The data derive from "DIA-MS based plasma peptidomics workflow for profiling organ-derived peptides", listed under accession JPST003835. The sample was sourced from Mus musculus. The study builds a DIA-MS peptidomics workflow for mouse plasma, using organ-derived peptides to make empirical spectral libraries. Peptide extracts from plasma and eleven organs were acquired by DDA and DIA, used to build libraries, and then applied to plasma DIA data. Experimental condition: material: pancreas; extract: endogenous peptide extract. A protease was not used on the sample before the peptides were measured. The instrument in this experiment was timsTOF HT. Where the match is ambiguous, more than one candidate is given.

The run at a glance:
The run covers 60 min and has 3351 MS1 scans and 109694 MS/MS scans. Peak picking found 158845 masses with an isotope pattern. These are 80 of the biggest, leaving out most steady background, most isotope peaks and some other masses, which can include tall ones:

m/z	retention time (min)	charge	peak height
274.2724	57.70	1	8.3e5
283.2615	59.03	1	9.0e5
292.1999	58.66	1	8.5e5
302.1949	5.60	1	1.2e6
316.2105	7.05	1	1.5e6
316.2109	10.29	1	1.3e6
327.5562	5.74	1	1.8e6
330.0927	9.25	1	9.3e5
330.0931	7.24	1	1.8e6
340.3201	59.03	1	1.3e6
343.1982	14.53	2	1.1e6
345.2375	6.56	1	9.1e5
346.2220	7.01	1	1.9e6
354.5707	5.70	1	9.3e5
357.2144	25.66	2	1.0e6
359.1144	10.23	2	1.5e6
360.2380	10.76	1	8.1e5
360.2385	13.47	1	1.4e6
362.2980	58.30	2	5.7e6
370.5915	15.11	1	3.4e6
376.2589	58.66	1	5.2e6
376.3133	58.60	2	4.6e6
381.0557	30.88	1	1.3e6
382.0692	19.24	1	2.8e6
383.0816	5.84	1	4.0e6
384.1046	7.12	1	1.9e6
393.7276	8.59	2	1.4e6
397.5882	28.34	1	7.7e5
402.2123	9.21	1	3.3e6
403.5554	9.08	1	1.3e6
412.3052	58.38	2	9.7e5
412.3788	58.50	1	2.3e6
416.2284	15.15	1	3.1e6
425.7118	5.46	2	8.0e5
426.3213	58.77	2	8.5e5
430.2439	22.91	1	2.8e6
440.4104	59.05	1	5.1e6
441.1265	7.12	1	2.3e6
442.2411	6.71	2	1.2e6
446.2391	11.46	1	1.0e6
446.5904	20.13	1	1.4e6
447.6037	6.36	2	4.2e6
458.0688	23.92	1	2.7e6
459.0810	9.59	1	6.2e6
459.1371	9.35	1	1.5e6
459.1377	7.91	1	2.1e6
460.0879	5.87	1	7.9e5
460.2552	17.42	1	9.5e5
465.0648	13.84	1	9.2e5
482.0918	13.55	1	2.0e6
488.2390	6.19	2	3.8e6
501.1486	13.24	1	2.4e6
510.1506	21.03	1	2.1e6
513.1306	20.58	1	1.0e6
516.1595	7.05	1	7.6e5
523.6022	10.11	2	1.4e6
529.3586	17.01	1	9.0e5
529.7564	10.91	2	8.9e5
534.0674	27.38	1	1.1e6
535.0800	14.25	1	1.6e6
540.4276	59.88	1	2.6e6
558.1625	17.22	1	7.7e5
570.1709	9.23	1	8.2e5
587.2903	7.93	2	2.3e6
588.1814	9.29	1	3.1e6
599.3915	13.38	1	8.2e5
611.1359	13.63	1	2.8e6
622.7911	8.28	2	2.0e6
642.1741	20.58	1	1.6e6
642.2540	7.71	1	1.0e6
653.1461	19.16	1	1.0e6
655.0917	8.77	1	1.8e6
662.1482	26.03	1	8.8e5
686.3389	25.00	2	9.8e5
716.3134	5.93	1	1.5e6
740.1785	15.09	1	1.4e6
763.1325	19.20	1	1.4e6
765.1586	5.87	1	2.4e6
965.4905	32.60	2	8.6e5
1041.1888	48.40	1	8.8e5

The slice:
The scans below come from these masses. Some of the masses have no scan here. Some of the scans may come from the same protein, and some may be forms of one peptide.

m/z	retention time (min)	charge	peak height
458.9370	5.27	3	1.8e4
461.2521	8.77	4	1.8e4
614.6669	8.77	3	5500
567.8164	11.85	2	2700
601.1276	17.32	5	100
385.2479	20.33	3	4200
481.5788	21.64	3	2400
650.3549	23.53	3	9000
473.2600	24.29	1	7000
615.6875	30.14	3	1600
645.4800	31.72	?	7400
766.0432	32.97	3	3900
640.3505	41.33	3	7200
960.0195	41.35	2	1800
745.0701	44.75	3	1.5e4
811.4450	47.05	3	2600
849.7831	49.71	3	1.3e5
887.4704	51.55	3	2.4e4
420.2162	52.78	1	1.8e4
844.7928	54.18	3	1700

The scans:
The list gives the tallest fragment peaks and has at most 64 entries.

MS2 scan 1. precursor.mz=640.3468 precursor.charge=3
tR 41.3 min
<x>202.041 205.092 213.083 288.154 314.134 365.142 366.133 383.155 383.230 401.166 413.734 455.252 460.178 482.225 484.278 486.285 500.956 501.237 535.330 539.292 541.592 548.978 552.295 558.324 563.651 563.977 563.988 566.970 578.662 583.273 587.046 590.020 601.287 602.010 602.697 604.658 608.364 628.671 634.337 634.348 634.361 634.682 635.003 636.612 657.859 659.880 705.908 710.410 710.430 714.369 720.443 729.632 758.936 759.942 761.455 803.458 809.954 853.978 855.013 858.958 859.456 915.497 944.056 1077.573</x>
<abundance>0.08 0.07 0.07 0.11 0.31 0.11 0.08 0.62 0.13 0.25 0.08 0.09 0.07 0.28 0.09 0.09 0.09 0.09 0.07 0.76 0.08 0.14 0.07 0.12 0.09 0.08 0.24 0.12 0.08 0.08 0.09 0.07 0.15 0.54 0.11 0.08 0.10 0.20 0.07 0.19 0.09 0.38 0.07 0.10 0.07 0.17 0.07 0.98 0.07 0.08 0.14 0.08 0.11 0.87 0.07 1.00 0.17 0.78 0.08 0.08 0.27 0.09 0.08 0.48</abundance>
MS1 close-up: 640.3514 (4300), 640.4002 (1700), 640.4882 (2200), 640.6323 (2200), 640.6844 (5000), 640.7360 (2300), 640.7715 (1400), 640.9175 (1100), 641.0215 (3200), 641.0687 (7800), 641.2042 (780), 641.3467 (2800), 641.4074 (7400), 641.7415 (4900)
Matched peaks: 213.083 (b2) | 288.154 (TSV internal) | 314.134 (b3) | 383.155 (b4-H2O) | 401.166 (b4) | 482.225 (b5-H2O) | 539.292 (y9++) | 583.273 (b6-H2O) | 601.287 (b6) | 602.010 (y16+++) | 634.348 (parent-H2O+++) | 634.682 (parent-NH3+++) | 659.880 (y11++) | 710.410 (y12++) | 714.369 (b7) | 720.443 (y6) | 759.942 (y13++) | 803.458 (y14++) | 853.978 (y15++) | 858.958 (b15++) | 915.497 (b16++) | 1077.573 (y9)
Top candidate: DPTSVTLKPMEIRTFLA
Assignment confidence: 99%

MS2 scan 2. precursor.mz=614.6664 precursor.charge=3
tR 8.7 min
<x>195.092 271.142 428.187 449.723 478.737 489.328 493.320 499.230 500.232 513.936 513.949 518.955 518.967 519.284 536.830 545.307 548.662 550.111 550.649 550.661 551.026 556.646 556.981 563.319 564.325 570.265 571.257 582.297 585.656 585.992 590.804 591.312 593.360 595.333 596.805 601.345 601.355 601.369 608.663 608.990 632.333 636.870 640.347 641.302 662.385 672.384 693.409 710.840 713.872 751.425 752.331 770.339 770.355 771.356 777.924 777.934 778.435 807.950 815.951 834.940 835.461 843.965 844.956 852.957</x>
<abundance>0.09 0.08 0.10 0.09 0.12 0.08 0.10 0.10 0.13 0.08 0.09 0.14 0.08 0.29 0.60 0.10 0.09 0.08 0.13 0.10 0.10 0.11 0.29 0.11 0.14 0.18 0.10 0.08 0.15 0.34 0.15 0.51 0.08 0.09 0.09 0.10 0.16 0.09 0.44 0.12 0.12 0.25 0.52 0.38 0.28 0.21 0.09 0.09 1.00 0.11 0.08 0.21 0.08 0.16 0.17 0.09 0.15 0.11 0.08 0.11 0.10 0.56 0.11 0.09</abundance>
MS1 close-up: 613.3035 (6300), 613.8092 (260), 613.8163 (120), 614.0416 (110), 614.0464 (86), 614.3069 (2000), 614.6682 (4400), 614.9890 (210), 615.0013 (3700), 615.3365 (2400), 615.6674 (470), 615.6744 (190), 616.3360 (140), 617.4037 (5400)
Matched peaks: 428.187 (y4) | 449.723 (y9++) | 499.230 (y5) | 518.955 (y15+++) | 536.830 (b10++) | 545.307 (b5-H2O) | 556.646 (y16+++) | 563.319 (b5) | 570.265 (y6) | 582.297 (y12-NH3++) | 585.656 (y17+++) | 590.804 (y12++) | 601.355 (b11++) | 608.663 (parent-H2O+++) | 608.990 (parent-NH3+++) | 636.870 (b12++) | 640.347 (y13++) | 641.302 (y7) | 662.385 (b6) | 672.384 (b13++) | 713.872 (y14++) | 751.425 (b15++) | 752.331 (y8-H2O) | 770.339 (y8) | 777.924 (y15++) | 835.461 (b17-NH3++) | 843.965 (b17++)
Top candidate: SSLKFVPKGKEAAASQGH
Assignment confidence: 99%

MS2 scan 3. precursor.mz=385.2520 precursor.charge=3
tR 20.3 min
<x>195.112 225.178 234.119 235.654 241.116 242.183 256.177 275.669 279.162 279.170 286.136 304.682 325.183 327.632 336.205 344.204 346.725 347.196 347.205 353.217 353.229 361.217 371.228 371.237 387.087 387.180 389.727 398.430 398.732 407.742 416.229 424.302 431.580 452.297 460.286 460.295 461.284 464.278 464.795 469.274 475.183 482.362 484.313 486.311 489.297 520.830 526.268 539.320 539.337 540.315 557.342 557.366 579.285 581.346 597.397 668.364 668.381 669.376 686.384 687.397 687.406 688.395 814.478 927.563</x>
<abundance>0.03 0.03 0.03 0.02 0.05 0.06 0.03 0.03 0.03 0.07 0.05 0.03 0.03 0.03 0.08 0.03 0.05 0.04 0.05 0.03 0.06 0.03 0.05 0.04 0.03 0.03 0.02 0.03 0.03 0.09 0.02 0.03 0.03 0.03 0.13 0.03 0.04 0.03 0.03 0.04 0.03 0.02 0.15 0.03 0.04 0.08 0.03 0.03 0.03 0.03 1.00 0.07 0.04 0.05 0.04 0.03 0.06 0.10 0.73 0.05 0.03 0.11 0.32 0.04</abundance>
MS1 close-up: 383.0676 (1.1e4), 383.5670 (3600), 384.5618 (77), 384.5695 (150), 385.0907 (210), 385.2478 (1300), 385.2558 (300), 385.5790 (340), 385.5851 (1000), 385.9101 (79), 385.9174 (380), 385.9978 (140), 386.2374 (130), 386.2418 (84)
Matched peaks: 256.177 (VR internal) | 279.170 (y5++) | 353.217 (LKE-H2O internal) | 353.229 (PVR internal) | 361.217 (y3) | 371.228 (LKE internal) | 398.732 (y7-H2O++) | 407.742 (y7++) | 452.297 (PVRV internal) | 460.286 (y4) | 464.278 (y8++) | 484.313 (ILKE internal) | 520.830 (y9++) | 539.337 (y5-H2O) | 540.315 (y5-NH3) | 557.342 (y5) | 597.397 (b5) | 668.381 (y6-H2O) | 686.384 (y6) | 814.478 (y7) | 927.563 (y8)
Top candidate: IILKEPVRVS
Assignment confidence: 90%

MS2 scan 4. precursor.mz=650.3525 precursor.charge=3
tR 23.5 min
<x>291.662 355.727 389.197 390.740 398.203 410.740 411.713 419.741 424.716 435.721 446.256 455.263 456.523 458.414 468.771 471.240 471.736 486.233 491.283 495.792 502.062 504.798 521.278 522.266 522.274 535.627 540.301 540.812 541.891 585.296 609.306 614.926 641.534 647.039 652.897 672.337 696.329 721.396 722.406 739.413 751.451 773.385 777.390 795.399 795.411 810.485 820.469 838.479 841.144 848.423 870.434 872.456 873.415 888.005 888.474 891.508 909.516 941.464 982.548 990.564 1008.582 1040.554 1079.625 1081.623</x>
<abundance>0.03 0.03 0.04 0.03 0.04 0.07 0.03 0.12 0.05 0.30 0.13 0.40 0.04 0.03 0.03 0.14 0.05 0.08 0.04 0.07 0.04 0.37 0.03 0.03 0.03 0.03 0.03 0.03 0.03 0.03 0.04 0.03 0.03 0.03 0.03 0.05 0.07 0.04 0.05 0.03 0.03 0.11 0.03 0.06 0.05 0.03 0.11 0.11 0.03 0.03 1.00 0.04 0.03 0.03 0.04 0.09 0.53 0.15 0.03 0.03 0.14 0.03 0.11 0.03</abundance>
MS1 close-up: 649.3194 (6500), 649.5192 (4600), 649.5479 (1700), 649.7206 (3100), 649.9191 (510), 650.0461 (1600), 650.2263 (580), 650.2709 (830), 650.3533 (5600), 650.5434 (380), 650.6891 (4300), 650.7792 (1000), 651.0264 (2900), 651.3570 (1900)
Matched peaks: 410.740 (b8-H2O++) | 419.741 (b8++) | 435.721 (y9++) | 446.256 (b9-H2O++) | 455.263 (b9++) | 471.240 (y10++) | 486.233 (y5) | 495.792 (b10-H2O++) | 504.798 (b10++) | 522.266 (PTSVH internal) | 585.296 (y6) | 609.306 (PTSVHS internal) | 672.337 (y7) | 721.396 (b7-H2O) | 739.413 (b7) | 773.385 (y8) | 810.485 (a8) | 820.469 (b8-H2O) | 838.479 (b8) | 870.434 (y9) | 891.508 (b9-H2O) | 909.516 (b9) | 941.464 (y10) | 990.564 (b10-H2O) | 1008.582 (b10) | 1040.554 (y11) | 1079.625 (b11)
Top candidate: EPVRVSAVAVAPTSVHSSVG
Assignment confidence: 90%

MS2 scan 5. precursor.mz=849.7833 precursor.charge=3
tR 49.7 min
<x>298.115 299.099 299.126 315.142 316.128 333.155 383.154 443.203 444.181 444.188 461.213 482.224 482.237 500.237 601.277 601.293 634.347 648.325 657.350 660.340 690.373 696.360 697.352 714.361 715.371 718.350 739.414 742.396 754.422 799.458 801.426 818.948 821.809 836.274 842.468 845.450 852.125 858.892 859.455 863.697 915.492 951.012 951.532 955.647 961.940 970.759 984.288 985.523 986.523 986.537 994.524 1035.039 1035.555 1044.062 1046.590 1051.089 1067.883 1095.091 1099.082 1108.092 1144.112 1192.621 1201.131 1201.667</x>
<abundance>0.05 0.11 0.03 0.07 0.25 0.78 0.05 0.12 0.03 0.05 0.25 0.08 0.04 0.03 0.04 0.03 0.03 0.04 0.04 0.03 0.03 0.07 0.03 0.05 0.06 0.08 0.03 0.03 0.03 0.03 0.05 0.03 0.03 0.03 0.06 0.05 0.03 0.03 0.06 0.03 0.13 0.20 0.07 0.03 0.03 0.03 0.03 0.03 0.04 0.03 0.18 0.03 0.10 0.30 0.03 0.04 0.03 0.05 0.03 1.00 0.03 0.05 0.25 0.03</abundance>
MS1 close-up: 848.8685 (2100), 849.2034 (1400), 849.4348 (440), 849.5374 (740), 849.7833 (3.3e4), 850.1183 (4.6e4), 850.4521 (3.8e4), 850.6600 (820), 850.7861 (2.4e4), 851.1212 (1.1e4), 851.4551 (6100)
Relative to scan 1, this peptide measures about 628.31 Da heavier. Recurring here: that scan's b6, b7 and b16++.
Matched peaks: 315.142 (y2-H2O) | 316.128 (y2-NH3) | 333.155 (y2) | 383.154 (b4-H2O) | 443.203 (y3-H2O) | 444.188 (y3-NH3) | 461.213 (y3) | 482.224 (b5-H2O) | 500.237 (b5) | 601.277 (b6) | 648.325 (b12-NH3++) | 696.360 (b7-H2O) | 714.361 (b7) | 718.350 (y6) | 842.468 (b8) | 915.492 (b16++) | 951.012 (b17++) | 985.523 (b18-H2O++) | 994.524 (b18++) | 1035.555 (b19-NH3++) | 1044.062 (b19++) | 1099.082 (b20-H2O++) | 1108.092 (b20++) | 1192.621 (b21-NH3++) | 1201.131 (b21++)
Top candidate: DPTSVTLKPMEIRTFLASVQWQ
Assignment confidence: 90%

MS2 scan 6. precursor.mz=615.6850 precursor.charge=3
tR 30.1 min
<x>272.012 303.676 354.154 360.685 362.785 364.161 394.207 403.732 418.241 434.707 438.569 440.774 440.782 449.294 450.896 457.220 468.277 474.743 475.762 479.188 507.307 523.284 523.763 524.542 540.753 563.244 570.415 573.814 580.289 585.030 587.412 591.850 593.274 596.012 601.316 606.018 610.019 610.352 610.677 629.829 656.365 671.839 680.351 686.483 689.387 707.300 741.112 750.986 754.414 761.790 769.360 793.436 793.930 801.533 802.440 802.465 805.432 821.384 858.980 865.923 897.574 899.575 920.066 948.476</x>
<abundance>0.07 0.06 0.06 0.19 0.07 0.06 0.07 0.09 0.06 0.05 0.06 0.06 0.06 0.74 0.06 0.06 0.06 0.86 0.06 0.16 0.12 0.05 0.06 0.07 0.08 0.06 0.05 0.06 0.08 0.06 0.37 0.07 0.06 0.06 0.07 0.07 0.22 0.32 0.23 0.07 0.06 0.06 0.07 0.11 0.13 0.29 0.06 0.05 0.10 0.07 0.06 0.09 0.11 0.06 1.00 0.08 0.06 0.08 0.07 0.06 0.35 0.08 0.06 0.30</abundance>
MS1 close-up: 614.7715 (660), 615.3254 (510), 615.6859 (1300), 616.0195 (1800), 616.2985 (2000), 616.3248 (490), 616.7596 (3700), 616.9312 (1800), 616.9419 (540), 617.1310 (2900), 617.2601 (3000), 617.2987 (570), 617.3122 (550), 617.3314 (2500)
Matched peaks: 360.685 (b6++) | 364.161 (PEH internal) | 440.782 (y8-NH3++) | 449.294 (y8++) | 468.277 (b4) | 474.743 (b8++) | 479.188 (PEHD internal) | 580.289 (b10++) | 587.412 (y5) | 610.019 (parent-NH3+++) | 610.352 (parent-NH3+++ M+1) | 629.829 (b11++) | 671.839 (b12-NH3++) | 680.351 (b12++) | 686.483 (y6) | 689.387 (y12++) | 707.300 (PEHDLD internal) | 793.436 (b14++) | 793.930 (y14-NH3++) | 802.440 (y14++) | 858.980 (y15++) | 897.574 (y8) | 948.476 (b8)
Top candidate: KIPEHDLDPNVTIILK
Assignment confidence: 99%

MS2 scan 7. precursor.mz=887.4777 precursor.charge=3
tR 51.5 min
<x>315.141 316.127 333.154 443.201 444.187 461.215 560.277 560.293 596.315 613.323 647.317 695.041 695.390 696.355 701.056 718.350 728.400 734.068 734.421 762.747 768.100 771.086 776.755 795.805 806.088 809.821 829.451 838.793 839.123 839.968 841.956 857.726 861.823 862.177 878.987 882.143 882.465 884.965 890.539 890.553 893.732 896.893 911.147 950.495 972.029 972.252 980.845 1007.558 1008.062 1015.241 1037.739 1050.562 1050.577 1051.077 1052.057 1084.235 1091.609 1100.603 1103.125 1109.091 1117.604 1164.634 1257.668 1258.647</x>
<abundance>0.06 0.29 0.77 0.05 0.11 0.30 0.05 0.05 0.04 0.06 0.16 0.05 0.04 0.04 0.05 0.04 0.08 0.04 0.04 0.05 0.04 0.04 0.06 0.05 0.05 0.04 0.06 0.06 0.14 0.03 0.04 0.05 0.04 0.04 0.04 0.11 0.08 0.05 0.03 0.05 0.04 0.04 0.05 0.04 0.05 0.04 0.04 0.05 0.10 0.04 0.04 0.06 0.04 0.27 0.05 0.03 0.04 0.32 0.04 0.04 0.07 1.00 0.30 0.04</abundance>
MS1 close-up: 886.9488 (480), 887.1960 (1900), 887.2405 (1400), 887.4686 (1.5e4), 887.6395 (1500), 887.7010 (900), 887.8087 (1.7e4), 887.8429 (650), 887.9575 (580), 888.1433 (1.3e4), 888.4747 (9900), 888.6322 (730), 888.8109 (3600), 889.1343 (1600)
Relative to scan 5, the neutral mass is about 113.08 Da heavier. Recurring here: scan 5's y2, y3 and y6. Moved by the same mass, divided by the ion's charge: scan 5's b5 to 613.323 (b6 here), b16++ to 972.029 (b17++ here), b17++ to 1007.558 (b18++ here), b18++ to 1051.077 (b19++ here), b19++ to 1100.603 (b20++ here).
Matched peaks: 316.127 (y2-NH3) | 333.154 (y2) | 443.201 (y3-H2O) | 444.187 (y3-NH3) | 461.215 (y3) | 560.277 (y4) | 613.323 (b6) | 647.317 (y5) | 696.355 (b7-H2O) | 718.350 (y6) | 841.956 (b15++) | 972.029 (b17++) | 1007.558 (b18++) | 1008.062 (b18++ M+1) | 1051.077 (b19++) | 1091.609 (b20-H2O++) | 1100.603 (b20++) | 1109.091 (y19-NH3++) | 1117.604 (y19++) | 1164.634 (b21++) | 1257.668 (b22++)
Top candidate: LDPTSVTLKPMEIRTFLASVQWQ
Assignment confidence: 90%

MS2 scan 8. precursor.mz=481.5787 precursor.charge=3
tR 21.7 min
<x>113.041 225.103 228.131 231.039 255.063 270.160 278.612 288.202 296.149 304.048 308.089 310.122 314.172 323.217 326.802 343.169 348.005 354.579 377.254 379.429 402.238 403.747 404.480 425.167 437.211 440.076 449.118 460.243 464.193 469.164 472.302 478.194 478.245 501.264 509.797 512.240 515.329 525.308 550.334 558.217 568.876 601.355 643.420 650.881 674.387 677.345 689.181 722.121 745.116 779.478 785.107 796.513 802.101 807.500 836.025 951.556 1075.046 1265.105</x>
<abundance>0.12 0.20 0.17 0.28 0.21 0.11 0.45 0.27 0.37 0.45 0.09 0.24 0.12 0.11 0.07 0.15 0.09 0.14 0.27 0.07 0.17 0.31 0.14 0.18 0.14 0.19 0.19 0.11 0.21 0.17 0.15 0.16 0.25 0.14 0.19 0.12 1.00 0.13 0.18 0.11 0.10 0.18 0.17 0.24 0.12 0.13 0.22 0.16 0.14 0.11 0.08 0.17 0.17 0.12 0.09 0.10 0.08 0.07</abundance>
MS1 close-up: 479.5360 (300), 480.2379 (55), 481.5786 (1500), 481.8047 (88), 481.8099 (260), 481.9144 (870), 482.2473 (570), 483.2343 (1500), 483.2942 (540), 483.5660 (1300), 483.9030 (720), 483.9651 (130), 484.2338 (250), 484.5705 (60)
Matched peaks: 288.202 (y2) | 310.122 (b5-H2O++) | 402.238 (y3) | 403.747 (y6++) | 425.167 (b3) | 509.797 (y8++) | 512.240 (b8-H2O++) | 515.329 (y4) | 643.420 (y5)
Top candidate: [+42.0106]-MNHPDYKLNLR
Assignment confidence: 98%

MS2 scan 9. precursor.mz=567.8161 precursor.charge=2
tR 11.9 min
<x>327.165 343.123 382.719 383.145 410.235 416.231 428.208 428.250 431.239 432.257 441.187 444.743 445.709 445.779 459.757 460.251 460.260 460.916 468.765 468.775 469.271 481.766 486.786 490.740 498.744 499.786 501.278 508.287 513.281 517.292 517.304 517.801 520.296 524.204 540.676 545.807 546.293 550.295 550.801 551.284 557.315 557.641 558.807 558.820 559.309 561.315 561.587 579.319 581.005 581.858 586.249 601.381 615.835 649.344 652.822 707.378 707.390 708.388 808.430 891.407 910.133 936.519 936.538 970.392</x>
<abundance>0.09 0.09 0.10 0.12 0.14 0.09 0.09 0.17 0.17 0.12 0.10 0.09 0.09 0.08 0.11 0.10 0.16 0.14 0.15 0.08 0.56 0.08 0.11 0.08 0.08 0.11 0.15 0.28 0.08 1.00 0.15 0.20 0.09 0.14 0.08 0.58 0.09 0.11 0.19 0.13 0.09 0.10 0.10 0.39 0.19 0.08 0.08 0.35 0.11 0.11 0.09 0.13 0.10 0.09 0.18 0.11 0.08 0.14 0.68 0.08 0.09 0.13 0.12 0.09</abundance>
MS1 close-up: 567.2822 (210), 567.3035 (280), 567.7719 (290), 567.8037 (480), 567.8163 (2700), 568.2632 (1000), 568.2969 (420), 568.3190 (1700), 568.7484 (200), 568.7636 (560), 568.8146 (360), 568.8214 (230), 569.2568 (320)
Matched peaks: 410.235 (b4-H2O) | 428.250 (b4) | 432.257 (y4) | 459.757 (y8-H2O++) | 460.251 (y8-NH3++) | 468.765 (y8++) | 508.287 (y9-H2O++) | 517.292 (y9++) | 558.807 (parent-H2O++) | 559.309 (parent-NH3++) | 561.315 (y5-H2O) | 579.319 (y5) | 707.378 (y6) | 808.430 (y7) | 936.519 (y8)
Top candidate: TPKTQFSGLR
Assignment confidence: 99%

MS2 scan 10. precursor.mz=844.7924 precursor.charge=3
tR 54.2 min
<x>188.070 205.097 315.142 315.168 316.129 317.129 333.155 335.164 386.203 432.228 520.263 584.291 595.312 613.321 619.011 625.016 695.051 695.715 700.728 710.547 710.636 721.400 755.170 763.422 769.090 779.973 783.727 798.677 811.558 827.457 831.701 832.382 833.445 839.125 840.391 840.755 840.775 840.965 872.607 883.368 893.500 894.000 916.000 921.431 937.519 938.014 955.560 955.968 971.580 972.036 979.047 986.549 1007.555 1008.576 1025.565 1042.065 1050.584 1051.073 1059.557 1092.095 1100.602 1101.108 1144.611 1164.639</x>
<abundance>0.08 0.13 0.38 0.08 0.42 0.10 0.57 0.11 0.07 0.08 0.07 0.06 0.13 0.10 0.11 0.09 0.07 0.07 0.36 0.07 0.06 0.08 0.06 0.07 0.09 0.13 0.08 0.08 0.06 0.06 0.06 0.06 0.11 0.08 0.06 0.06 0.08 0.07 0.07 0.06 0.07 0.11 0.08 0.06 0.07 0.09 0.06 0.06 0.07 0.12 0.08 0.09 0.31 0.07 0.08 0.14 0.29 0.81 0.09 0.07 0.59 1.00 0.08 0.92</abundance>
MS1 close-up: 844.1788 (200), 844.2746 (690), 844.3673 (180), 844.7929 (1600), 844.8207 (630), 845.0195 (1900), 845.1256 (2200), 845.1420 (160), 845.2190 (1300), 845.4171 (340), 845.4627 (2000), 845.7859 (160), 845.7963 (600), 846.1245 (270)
Relative to scan 7, this peptide measures about 128.06 Da lighter. Shared peaks include scan 7's b6, b17++, b18++, b19++, b20++ and b21++. Moved by the same mass: that scan's y2 to 205.097 (y1 here), y3 to 333.155 (y2 here), y4 to 432.228 (y3 here).
Matched peaks: 205.097 (y1) | 315.168 (SVQ internal) | 316.129 (y2-NH3) | 333.155 (y2) | 386.203 (ASVQ internal) | 432.228 (y3) | 595.312 (b6-H2O) | 613.321 (b6) | 827.457 (b8) | 833.445 (b15-NH3++) | 839.125 (parent-NH3+++) | 955.560 (b9) | 972.036 (b17++) | 1007.555 (b18++) | 1042.065 (b19-H2O++) | 1051.073 (b19++) | 1092.095 (b20-NH3++) | 1100.602 (b20++) | 1101.108 (b20++ M+1) | 1164.639 (b21++)
Top candidate: LDPTSVTLKPMEIRTFLASVQW
Assignment confidence: 90%

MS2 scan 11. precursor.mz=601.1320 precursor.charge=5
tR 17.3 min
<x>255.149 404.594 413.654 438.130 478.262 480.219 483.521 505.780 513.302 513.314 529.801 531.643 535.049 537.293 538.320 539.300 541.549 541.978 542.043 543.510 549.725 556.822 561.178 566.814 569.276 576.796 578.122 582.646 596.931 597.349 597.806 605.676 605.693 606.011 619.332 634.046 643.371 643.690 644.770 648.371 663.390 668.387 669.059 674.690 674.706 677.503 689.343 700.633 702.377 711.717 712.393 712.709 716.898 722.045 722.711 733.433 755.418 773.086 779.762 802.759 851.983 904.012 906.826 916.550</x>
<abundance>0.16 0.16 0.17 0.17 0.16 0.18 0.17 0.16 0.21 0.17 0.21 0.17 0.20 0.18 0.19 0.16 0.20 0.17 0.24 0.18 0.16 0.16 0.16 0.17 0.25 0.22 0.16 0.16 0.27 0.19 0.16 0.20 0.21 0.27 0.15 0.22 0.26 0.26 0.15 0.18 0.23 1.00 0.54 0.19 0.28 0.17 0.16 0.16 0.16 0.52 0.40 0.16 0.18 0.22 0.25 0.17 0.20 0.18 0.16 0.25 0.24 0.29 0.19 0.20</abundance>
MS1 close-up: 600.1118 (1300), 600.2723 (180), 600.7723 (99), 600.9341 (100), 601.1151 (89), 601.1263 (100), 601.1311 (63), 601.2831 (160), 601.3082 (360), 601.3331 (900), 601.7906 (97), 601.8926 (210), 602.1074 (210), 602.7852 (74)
Matched peaks: no assignments
Top candidate: unidentified

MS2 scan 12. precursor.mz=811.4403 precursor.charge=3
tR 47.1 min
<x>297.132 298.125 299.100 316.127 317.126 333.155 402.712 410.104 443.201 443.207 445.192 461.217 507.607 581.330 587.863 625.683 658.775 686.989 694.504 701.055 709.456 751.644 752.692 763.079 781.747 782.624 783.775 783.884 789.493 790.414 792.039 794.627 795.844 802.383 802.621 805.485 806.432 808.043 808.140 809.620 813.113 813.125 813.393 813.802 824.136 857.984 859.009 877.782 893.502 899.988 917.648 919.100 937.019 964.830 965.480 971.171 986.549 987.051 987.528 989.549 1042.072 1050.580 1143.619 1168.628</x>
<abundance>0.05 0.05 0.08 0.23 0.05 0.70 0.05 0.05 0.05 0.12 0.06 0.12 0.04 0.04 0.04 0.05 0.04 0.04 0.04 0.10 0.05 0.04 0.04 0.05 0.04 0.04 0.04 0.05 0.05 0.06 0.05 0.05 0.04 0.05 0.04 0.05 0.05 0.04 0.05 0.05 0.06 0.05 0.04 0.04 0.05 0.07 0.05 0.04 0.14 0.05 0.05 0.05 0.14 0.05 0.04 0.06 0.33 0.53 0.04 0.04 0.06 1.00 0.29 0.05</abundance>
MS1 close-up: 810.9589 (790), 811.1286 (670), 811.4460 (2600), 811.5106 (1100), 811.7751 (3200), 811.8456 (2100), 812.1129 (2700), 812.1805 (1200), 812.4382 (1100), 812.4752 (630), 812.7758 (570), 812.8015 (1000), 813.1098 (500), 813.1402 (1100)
Against scan 5, this peptide measures about 115.03 Da lighter. Shared peaks include scan 5's y2 and y3. Moved by the same mass, divided by the ion's charge: scan 5's b16++ to 857.984 (b15++ here), b17++ to 893.502 (b16++ here), b18++ to 937.019 (b17++ here), b19++ to 986.549 (b18++ here), b20++ to 1050.580 (b19++ here).
Matched peaks: 316.127 (y2-NH3) | 333.155 (y2) | 443.207 (y3-H2O) | 461.217 (y3) | 581.330 (b6-H2O) | 857.984 (b15++) | 893.502 (b16++) | 937.019 (b17++) | 986.549 (b18++) | 987.051 (b18++ M+1) | 1042.072 (b19-NH3++) | 1050.580 (b19++) | 1143.619 (b20++)
Top candidate: PTSVTLKPMEIRTFLASVQWQ
Assignment confidence: 90%

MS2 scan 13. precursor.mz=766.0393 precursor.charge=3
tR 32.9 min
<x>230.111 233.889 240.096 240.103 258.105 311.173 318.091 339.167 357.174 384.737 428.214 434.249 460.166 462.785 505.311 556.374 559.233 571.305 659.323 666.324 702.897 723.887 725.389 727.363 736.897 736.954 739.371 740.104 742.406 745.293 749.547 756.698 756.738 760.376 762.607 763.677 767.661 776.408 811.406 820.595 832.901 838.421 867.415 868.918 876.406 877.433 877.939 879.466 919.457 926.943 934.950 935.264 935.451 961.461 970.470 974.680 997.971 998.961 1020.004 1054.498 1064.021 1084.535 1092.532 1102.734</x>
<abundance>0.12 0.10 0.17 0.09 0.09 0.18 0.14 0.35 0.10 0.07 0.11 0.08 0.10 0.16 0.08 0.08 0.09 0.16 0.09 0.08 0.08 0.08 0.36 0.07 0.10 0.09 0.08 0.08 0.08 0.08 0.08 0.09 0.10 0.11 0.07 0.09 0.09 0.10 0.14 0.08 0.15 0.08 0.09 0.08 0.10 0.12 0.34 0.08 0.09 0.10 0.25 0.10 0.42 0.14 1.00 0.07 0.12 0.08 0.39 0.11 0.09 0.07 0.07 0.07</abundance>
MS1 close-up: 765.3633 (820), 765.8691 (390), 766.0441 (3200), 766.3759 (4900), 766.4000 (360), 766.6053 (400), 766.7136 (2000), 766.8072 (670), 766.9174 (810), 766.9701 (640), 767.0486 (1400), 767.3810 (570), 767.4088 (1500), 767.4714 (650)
Matched peaks: 230.111 (a3) | 240.096 (b3-H2O) | 258.105 (b3) | 318.091 (DSD internal) | 339.167 (b4-H2O) | 357.174 (b4) | 428.214 (b5) | 745.293 (b8) | 776.408 (y15++) | 811.406 (y8) | 868.918 (y17-NH3++) | 877.433 (y17++) | 934.950 (y18++) | 935.451 (y18++ M+1) | 961.461 (y19-H2O++) | 970.470 (y19++) | 1020.004 (y20++) | 1054.498 (b21++)
Top candidate: [+42.0106]-AGSVADSDAVVKLDDGHLNNSLG
Assignment confidence: 90%

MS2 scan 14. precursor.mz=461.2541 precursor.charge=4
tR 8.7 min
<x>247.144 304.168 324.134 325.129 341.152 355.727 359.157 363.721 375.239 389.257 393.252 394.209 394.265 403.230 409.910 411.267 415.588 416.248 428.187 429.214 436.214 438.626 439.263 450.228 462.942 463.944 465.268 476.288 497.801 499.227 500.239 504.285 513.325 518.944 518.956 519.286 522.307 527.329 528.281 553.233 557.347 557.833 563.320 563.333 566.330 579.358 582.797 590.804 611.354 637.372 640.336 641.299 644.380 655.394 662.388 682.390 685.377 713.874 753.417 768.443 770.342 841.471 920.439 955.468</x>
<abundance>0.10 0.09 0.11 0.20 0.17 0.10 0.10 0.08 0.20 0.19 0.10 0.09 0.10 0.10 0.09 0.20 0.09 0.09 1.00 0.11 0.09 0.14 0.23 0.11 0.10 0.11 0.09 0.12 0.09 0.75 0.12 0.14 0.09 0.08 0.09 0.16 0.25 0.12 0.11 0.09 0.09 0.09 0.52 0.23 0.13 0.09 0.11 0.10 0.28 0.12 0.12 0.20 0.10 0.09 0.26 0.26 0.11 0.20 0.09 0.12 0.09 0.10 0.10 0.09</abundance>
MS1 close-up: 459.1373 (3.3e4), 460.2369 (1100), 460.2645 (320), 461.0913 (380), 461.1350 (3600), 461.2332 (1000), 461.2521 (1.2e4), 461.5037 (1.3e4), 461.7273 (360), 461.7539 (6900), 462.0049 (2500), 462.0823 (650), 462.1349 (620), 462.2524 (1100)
Same neutral mass as scan 2, at another charge and at about the same time. Recurring here: that scan's y4, y5, y7, y8, y12++, y13++, y14++ and y15+++.
Matched peaks: 247.144 (FV internal) | 324.134 (y3-NH3) | 341.152 (y3) | 375.239 (KFV internal) | 389.257 (LKF internal) | 394.209 (y12+++) | 416.248 (b4) | 428.187 (y4) | 476.288 (SLKF internal) | 499.227 (y5) | 518.956 (y15+++) | 519.286 (y15+++ M+1) | 553.233 (y6-NH3) | 563.320 (b5) | 590.804 (y12++) | 611.354 (PKGKEA internal) | 640.336 (y13++) | 641.299 (y7) | 644.380 (b6-H2O) | 662.388 (b6) | 713.874 (y14++) | 770.342 (y8) | 955.468 (y10)
Top candidate: SSLKFVPKGKEAAASQGH
Assignment confidence: 99%

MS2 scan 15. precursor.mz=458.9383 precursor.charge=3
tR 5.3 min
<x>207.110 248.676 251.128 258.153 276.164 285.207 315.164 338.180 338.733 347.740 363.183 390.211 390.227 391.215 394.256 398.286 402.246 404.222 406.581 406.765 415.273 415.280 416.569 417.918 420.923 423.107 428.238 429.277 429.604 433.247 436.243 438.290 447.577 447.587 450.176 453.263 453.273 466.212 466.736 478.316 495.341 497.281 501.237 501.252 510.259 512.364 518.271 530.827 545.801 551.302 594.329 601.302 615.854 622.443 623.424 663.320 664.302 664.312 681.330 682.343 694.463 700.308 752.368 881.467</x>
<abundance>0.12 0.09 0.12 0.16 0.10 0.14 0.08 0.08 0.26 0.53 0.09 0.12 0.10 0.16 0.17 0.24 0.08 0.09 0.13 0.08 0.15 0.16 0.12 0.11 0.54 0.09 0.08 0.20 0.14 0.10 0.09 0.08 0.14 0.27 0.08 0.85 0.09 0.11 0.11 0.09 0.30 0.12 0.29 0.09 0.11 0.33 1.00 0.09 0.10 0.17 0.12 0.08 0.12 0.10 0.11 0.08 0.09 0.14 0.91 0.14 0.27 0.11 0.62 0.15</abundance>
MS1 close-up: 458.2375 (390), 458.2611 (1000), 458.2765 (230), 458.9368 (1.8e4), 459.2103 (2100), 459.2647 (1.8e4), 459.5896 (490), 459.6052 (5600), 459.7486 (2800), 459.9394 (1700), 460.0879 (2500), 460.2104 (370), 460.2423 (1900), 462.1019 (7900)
Matched peaks: 251.128 (y4-NH3++) | 285.207 (b2) | 338.733 (b6-H2O++) | 347.740 (b6++) | 390.211 (y3) | 398.286 (b3) | 429.277 (b7++) | 453.263 (parent-NH3+++) | 478.316 (b4-NH3) | 495.341 (b4) | 501.237 (y4-NH3) | 518.271 (y4) | 545.801 (y9++) | 623.424 (b5) | 663.320 (y5-H2O) | 664.302 (y5-NH3) | 681.330 (y5) | 694.463 (b6) | 752.368 (y6)
Top candidate: KRLPKAYQTRN
Assignment confidence: 99%

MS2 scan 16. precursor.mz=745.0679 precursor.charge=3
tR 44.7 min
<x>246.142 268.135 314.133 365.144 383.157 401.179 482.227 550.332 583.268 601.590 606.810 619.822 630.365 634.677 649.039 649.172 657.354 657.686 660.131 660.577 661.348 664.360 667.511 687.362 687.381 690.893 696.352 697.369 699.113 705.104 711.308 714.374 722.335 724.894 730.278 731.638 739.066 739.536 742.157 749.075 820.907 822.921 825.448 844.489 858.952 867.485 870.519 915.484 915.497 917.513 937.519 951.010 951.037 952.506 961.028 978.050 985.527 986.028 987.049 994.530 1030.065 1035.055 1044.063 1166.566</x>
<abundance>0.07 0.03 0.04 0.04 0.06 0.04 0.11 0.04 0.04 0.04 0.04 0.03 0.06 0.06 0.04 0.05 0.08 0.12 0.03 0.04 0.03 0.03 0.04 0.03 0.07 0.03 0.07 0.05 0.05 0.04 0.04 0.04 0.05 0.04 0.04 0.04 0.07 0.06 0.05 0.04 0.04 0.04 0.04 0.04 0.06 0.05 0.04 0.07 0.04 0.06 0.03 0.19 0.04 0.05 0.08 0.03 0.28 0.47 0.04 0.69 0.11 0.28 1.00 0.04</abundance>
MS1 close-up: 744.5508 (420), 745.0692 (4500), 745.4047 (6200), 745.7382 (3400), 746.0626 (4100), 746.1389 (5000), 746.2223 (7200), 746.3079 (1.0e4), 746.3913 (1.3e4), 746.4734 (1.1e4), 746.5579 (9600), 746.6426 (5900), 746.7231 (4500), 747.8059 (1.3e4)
Compared with scan 5, the neutral mass is about 314.15 Da lighter. Shared peaks include scan 5's b7, b16++, b17++, b18++ and b19++.
Matched peaks: 246.142 (y2) | 314.133 (b3) | 383.157 (b4-H2O) | 482.227 (b5-H2O) | 583.268 (b6-H2O) | 664.360 (y6) | 687.362 (y12-H2O++) | 696.352 (b7-H2O) | 714.374 (b7) | 739.066 (parent-H2O+++) | 825.448 (b8-NH3) | 858.952 (b15++) | 867.485 (y15++) | 915.497 (b16++) | 951.010 (b17++) | 985.527 (b18-H2O++) | 986.028 (b18-NH3++) | 994.530 (b18++) | 1035.055 (b19-H2O++) | 1044.063 (b19++)
Top candidate: DPTSVTLKPMEIRTFLASVQ
Assignment confidence: 90%

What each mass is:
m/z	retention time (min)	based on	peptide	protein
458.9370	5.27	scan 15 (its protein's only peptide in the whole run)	KRLPKAYQTRN	Coasy (rests on one peptide)
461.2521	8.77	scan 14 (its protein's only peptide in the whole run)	SSLKFVPKGKEAAASQGH	Msrb1 (rests on one peptide)
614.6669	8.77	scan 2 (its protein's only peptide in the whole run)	SSLKFVPKGKEAAASQGH	Msrb1 (rests on one peptide)
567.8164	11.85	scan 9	TPKTQFSGLR	Man2b1
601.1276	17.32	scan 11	unassigned	-
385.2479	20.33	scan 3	IILKEPVRVS	Rrbp1
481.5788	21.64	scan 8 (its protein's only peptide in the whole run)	[+42.0106]-MNHPDYKLNLR	Dis3l2 (rests on one peptide)
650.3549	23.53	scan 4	EPVRVSAVAVAPTSVHSSVG	Rrbp1
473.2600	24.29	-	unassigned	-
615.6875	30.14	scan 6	KIPEHDLDPNVTIILK	Rrbp1
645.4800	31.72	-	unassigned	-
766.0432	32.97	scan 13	[+42.0106]-AGSVADSDAVVKLDDGHLNNSLG	Lgalsl
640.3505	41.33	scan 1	DPTSVTLKPMEIRTFLA	Man2b1
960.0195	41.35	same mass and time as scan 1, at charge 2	DPTSVTLKPMEIRTFLA	Man2b1
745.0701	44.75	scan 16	DPTSVTLKPMEIRTFLASVQ	Man2b1
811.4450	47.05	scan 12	PTSVTLKPMEIRTFLASVQWQ	Man2b1
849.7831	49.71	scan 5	DPTSVTLKPMEIRTFLASVQWQ	Man2b1
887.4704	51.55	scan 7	LDPTSVTLKPMEIRTFLASVQWQ	Man2b1
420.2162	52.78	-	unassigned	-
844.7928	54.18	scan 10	LDPTSVTLKPMEIRTFLASVQW	Man2b1

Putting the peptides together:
- Scans 1, 5, 7, 9, 10, 12 and 16: 7 peptides of Lysosomal alpha-mannosidase (Man2b1, O09159). These scans cover residues 885-894 and 986-1008 of its 1013 residues.
- Scans 3, 4 and 6: 3 peptides of Ribosome-binding protein 1 (Rrbp1, Q99PL5). These scans cover residues 82-117 of its 1605 residues.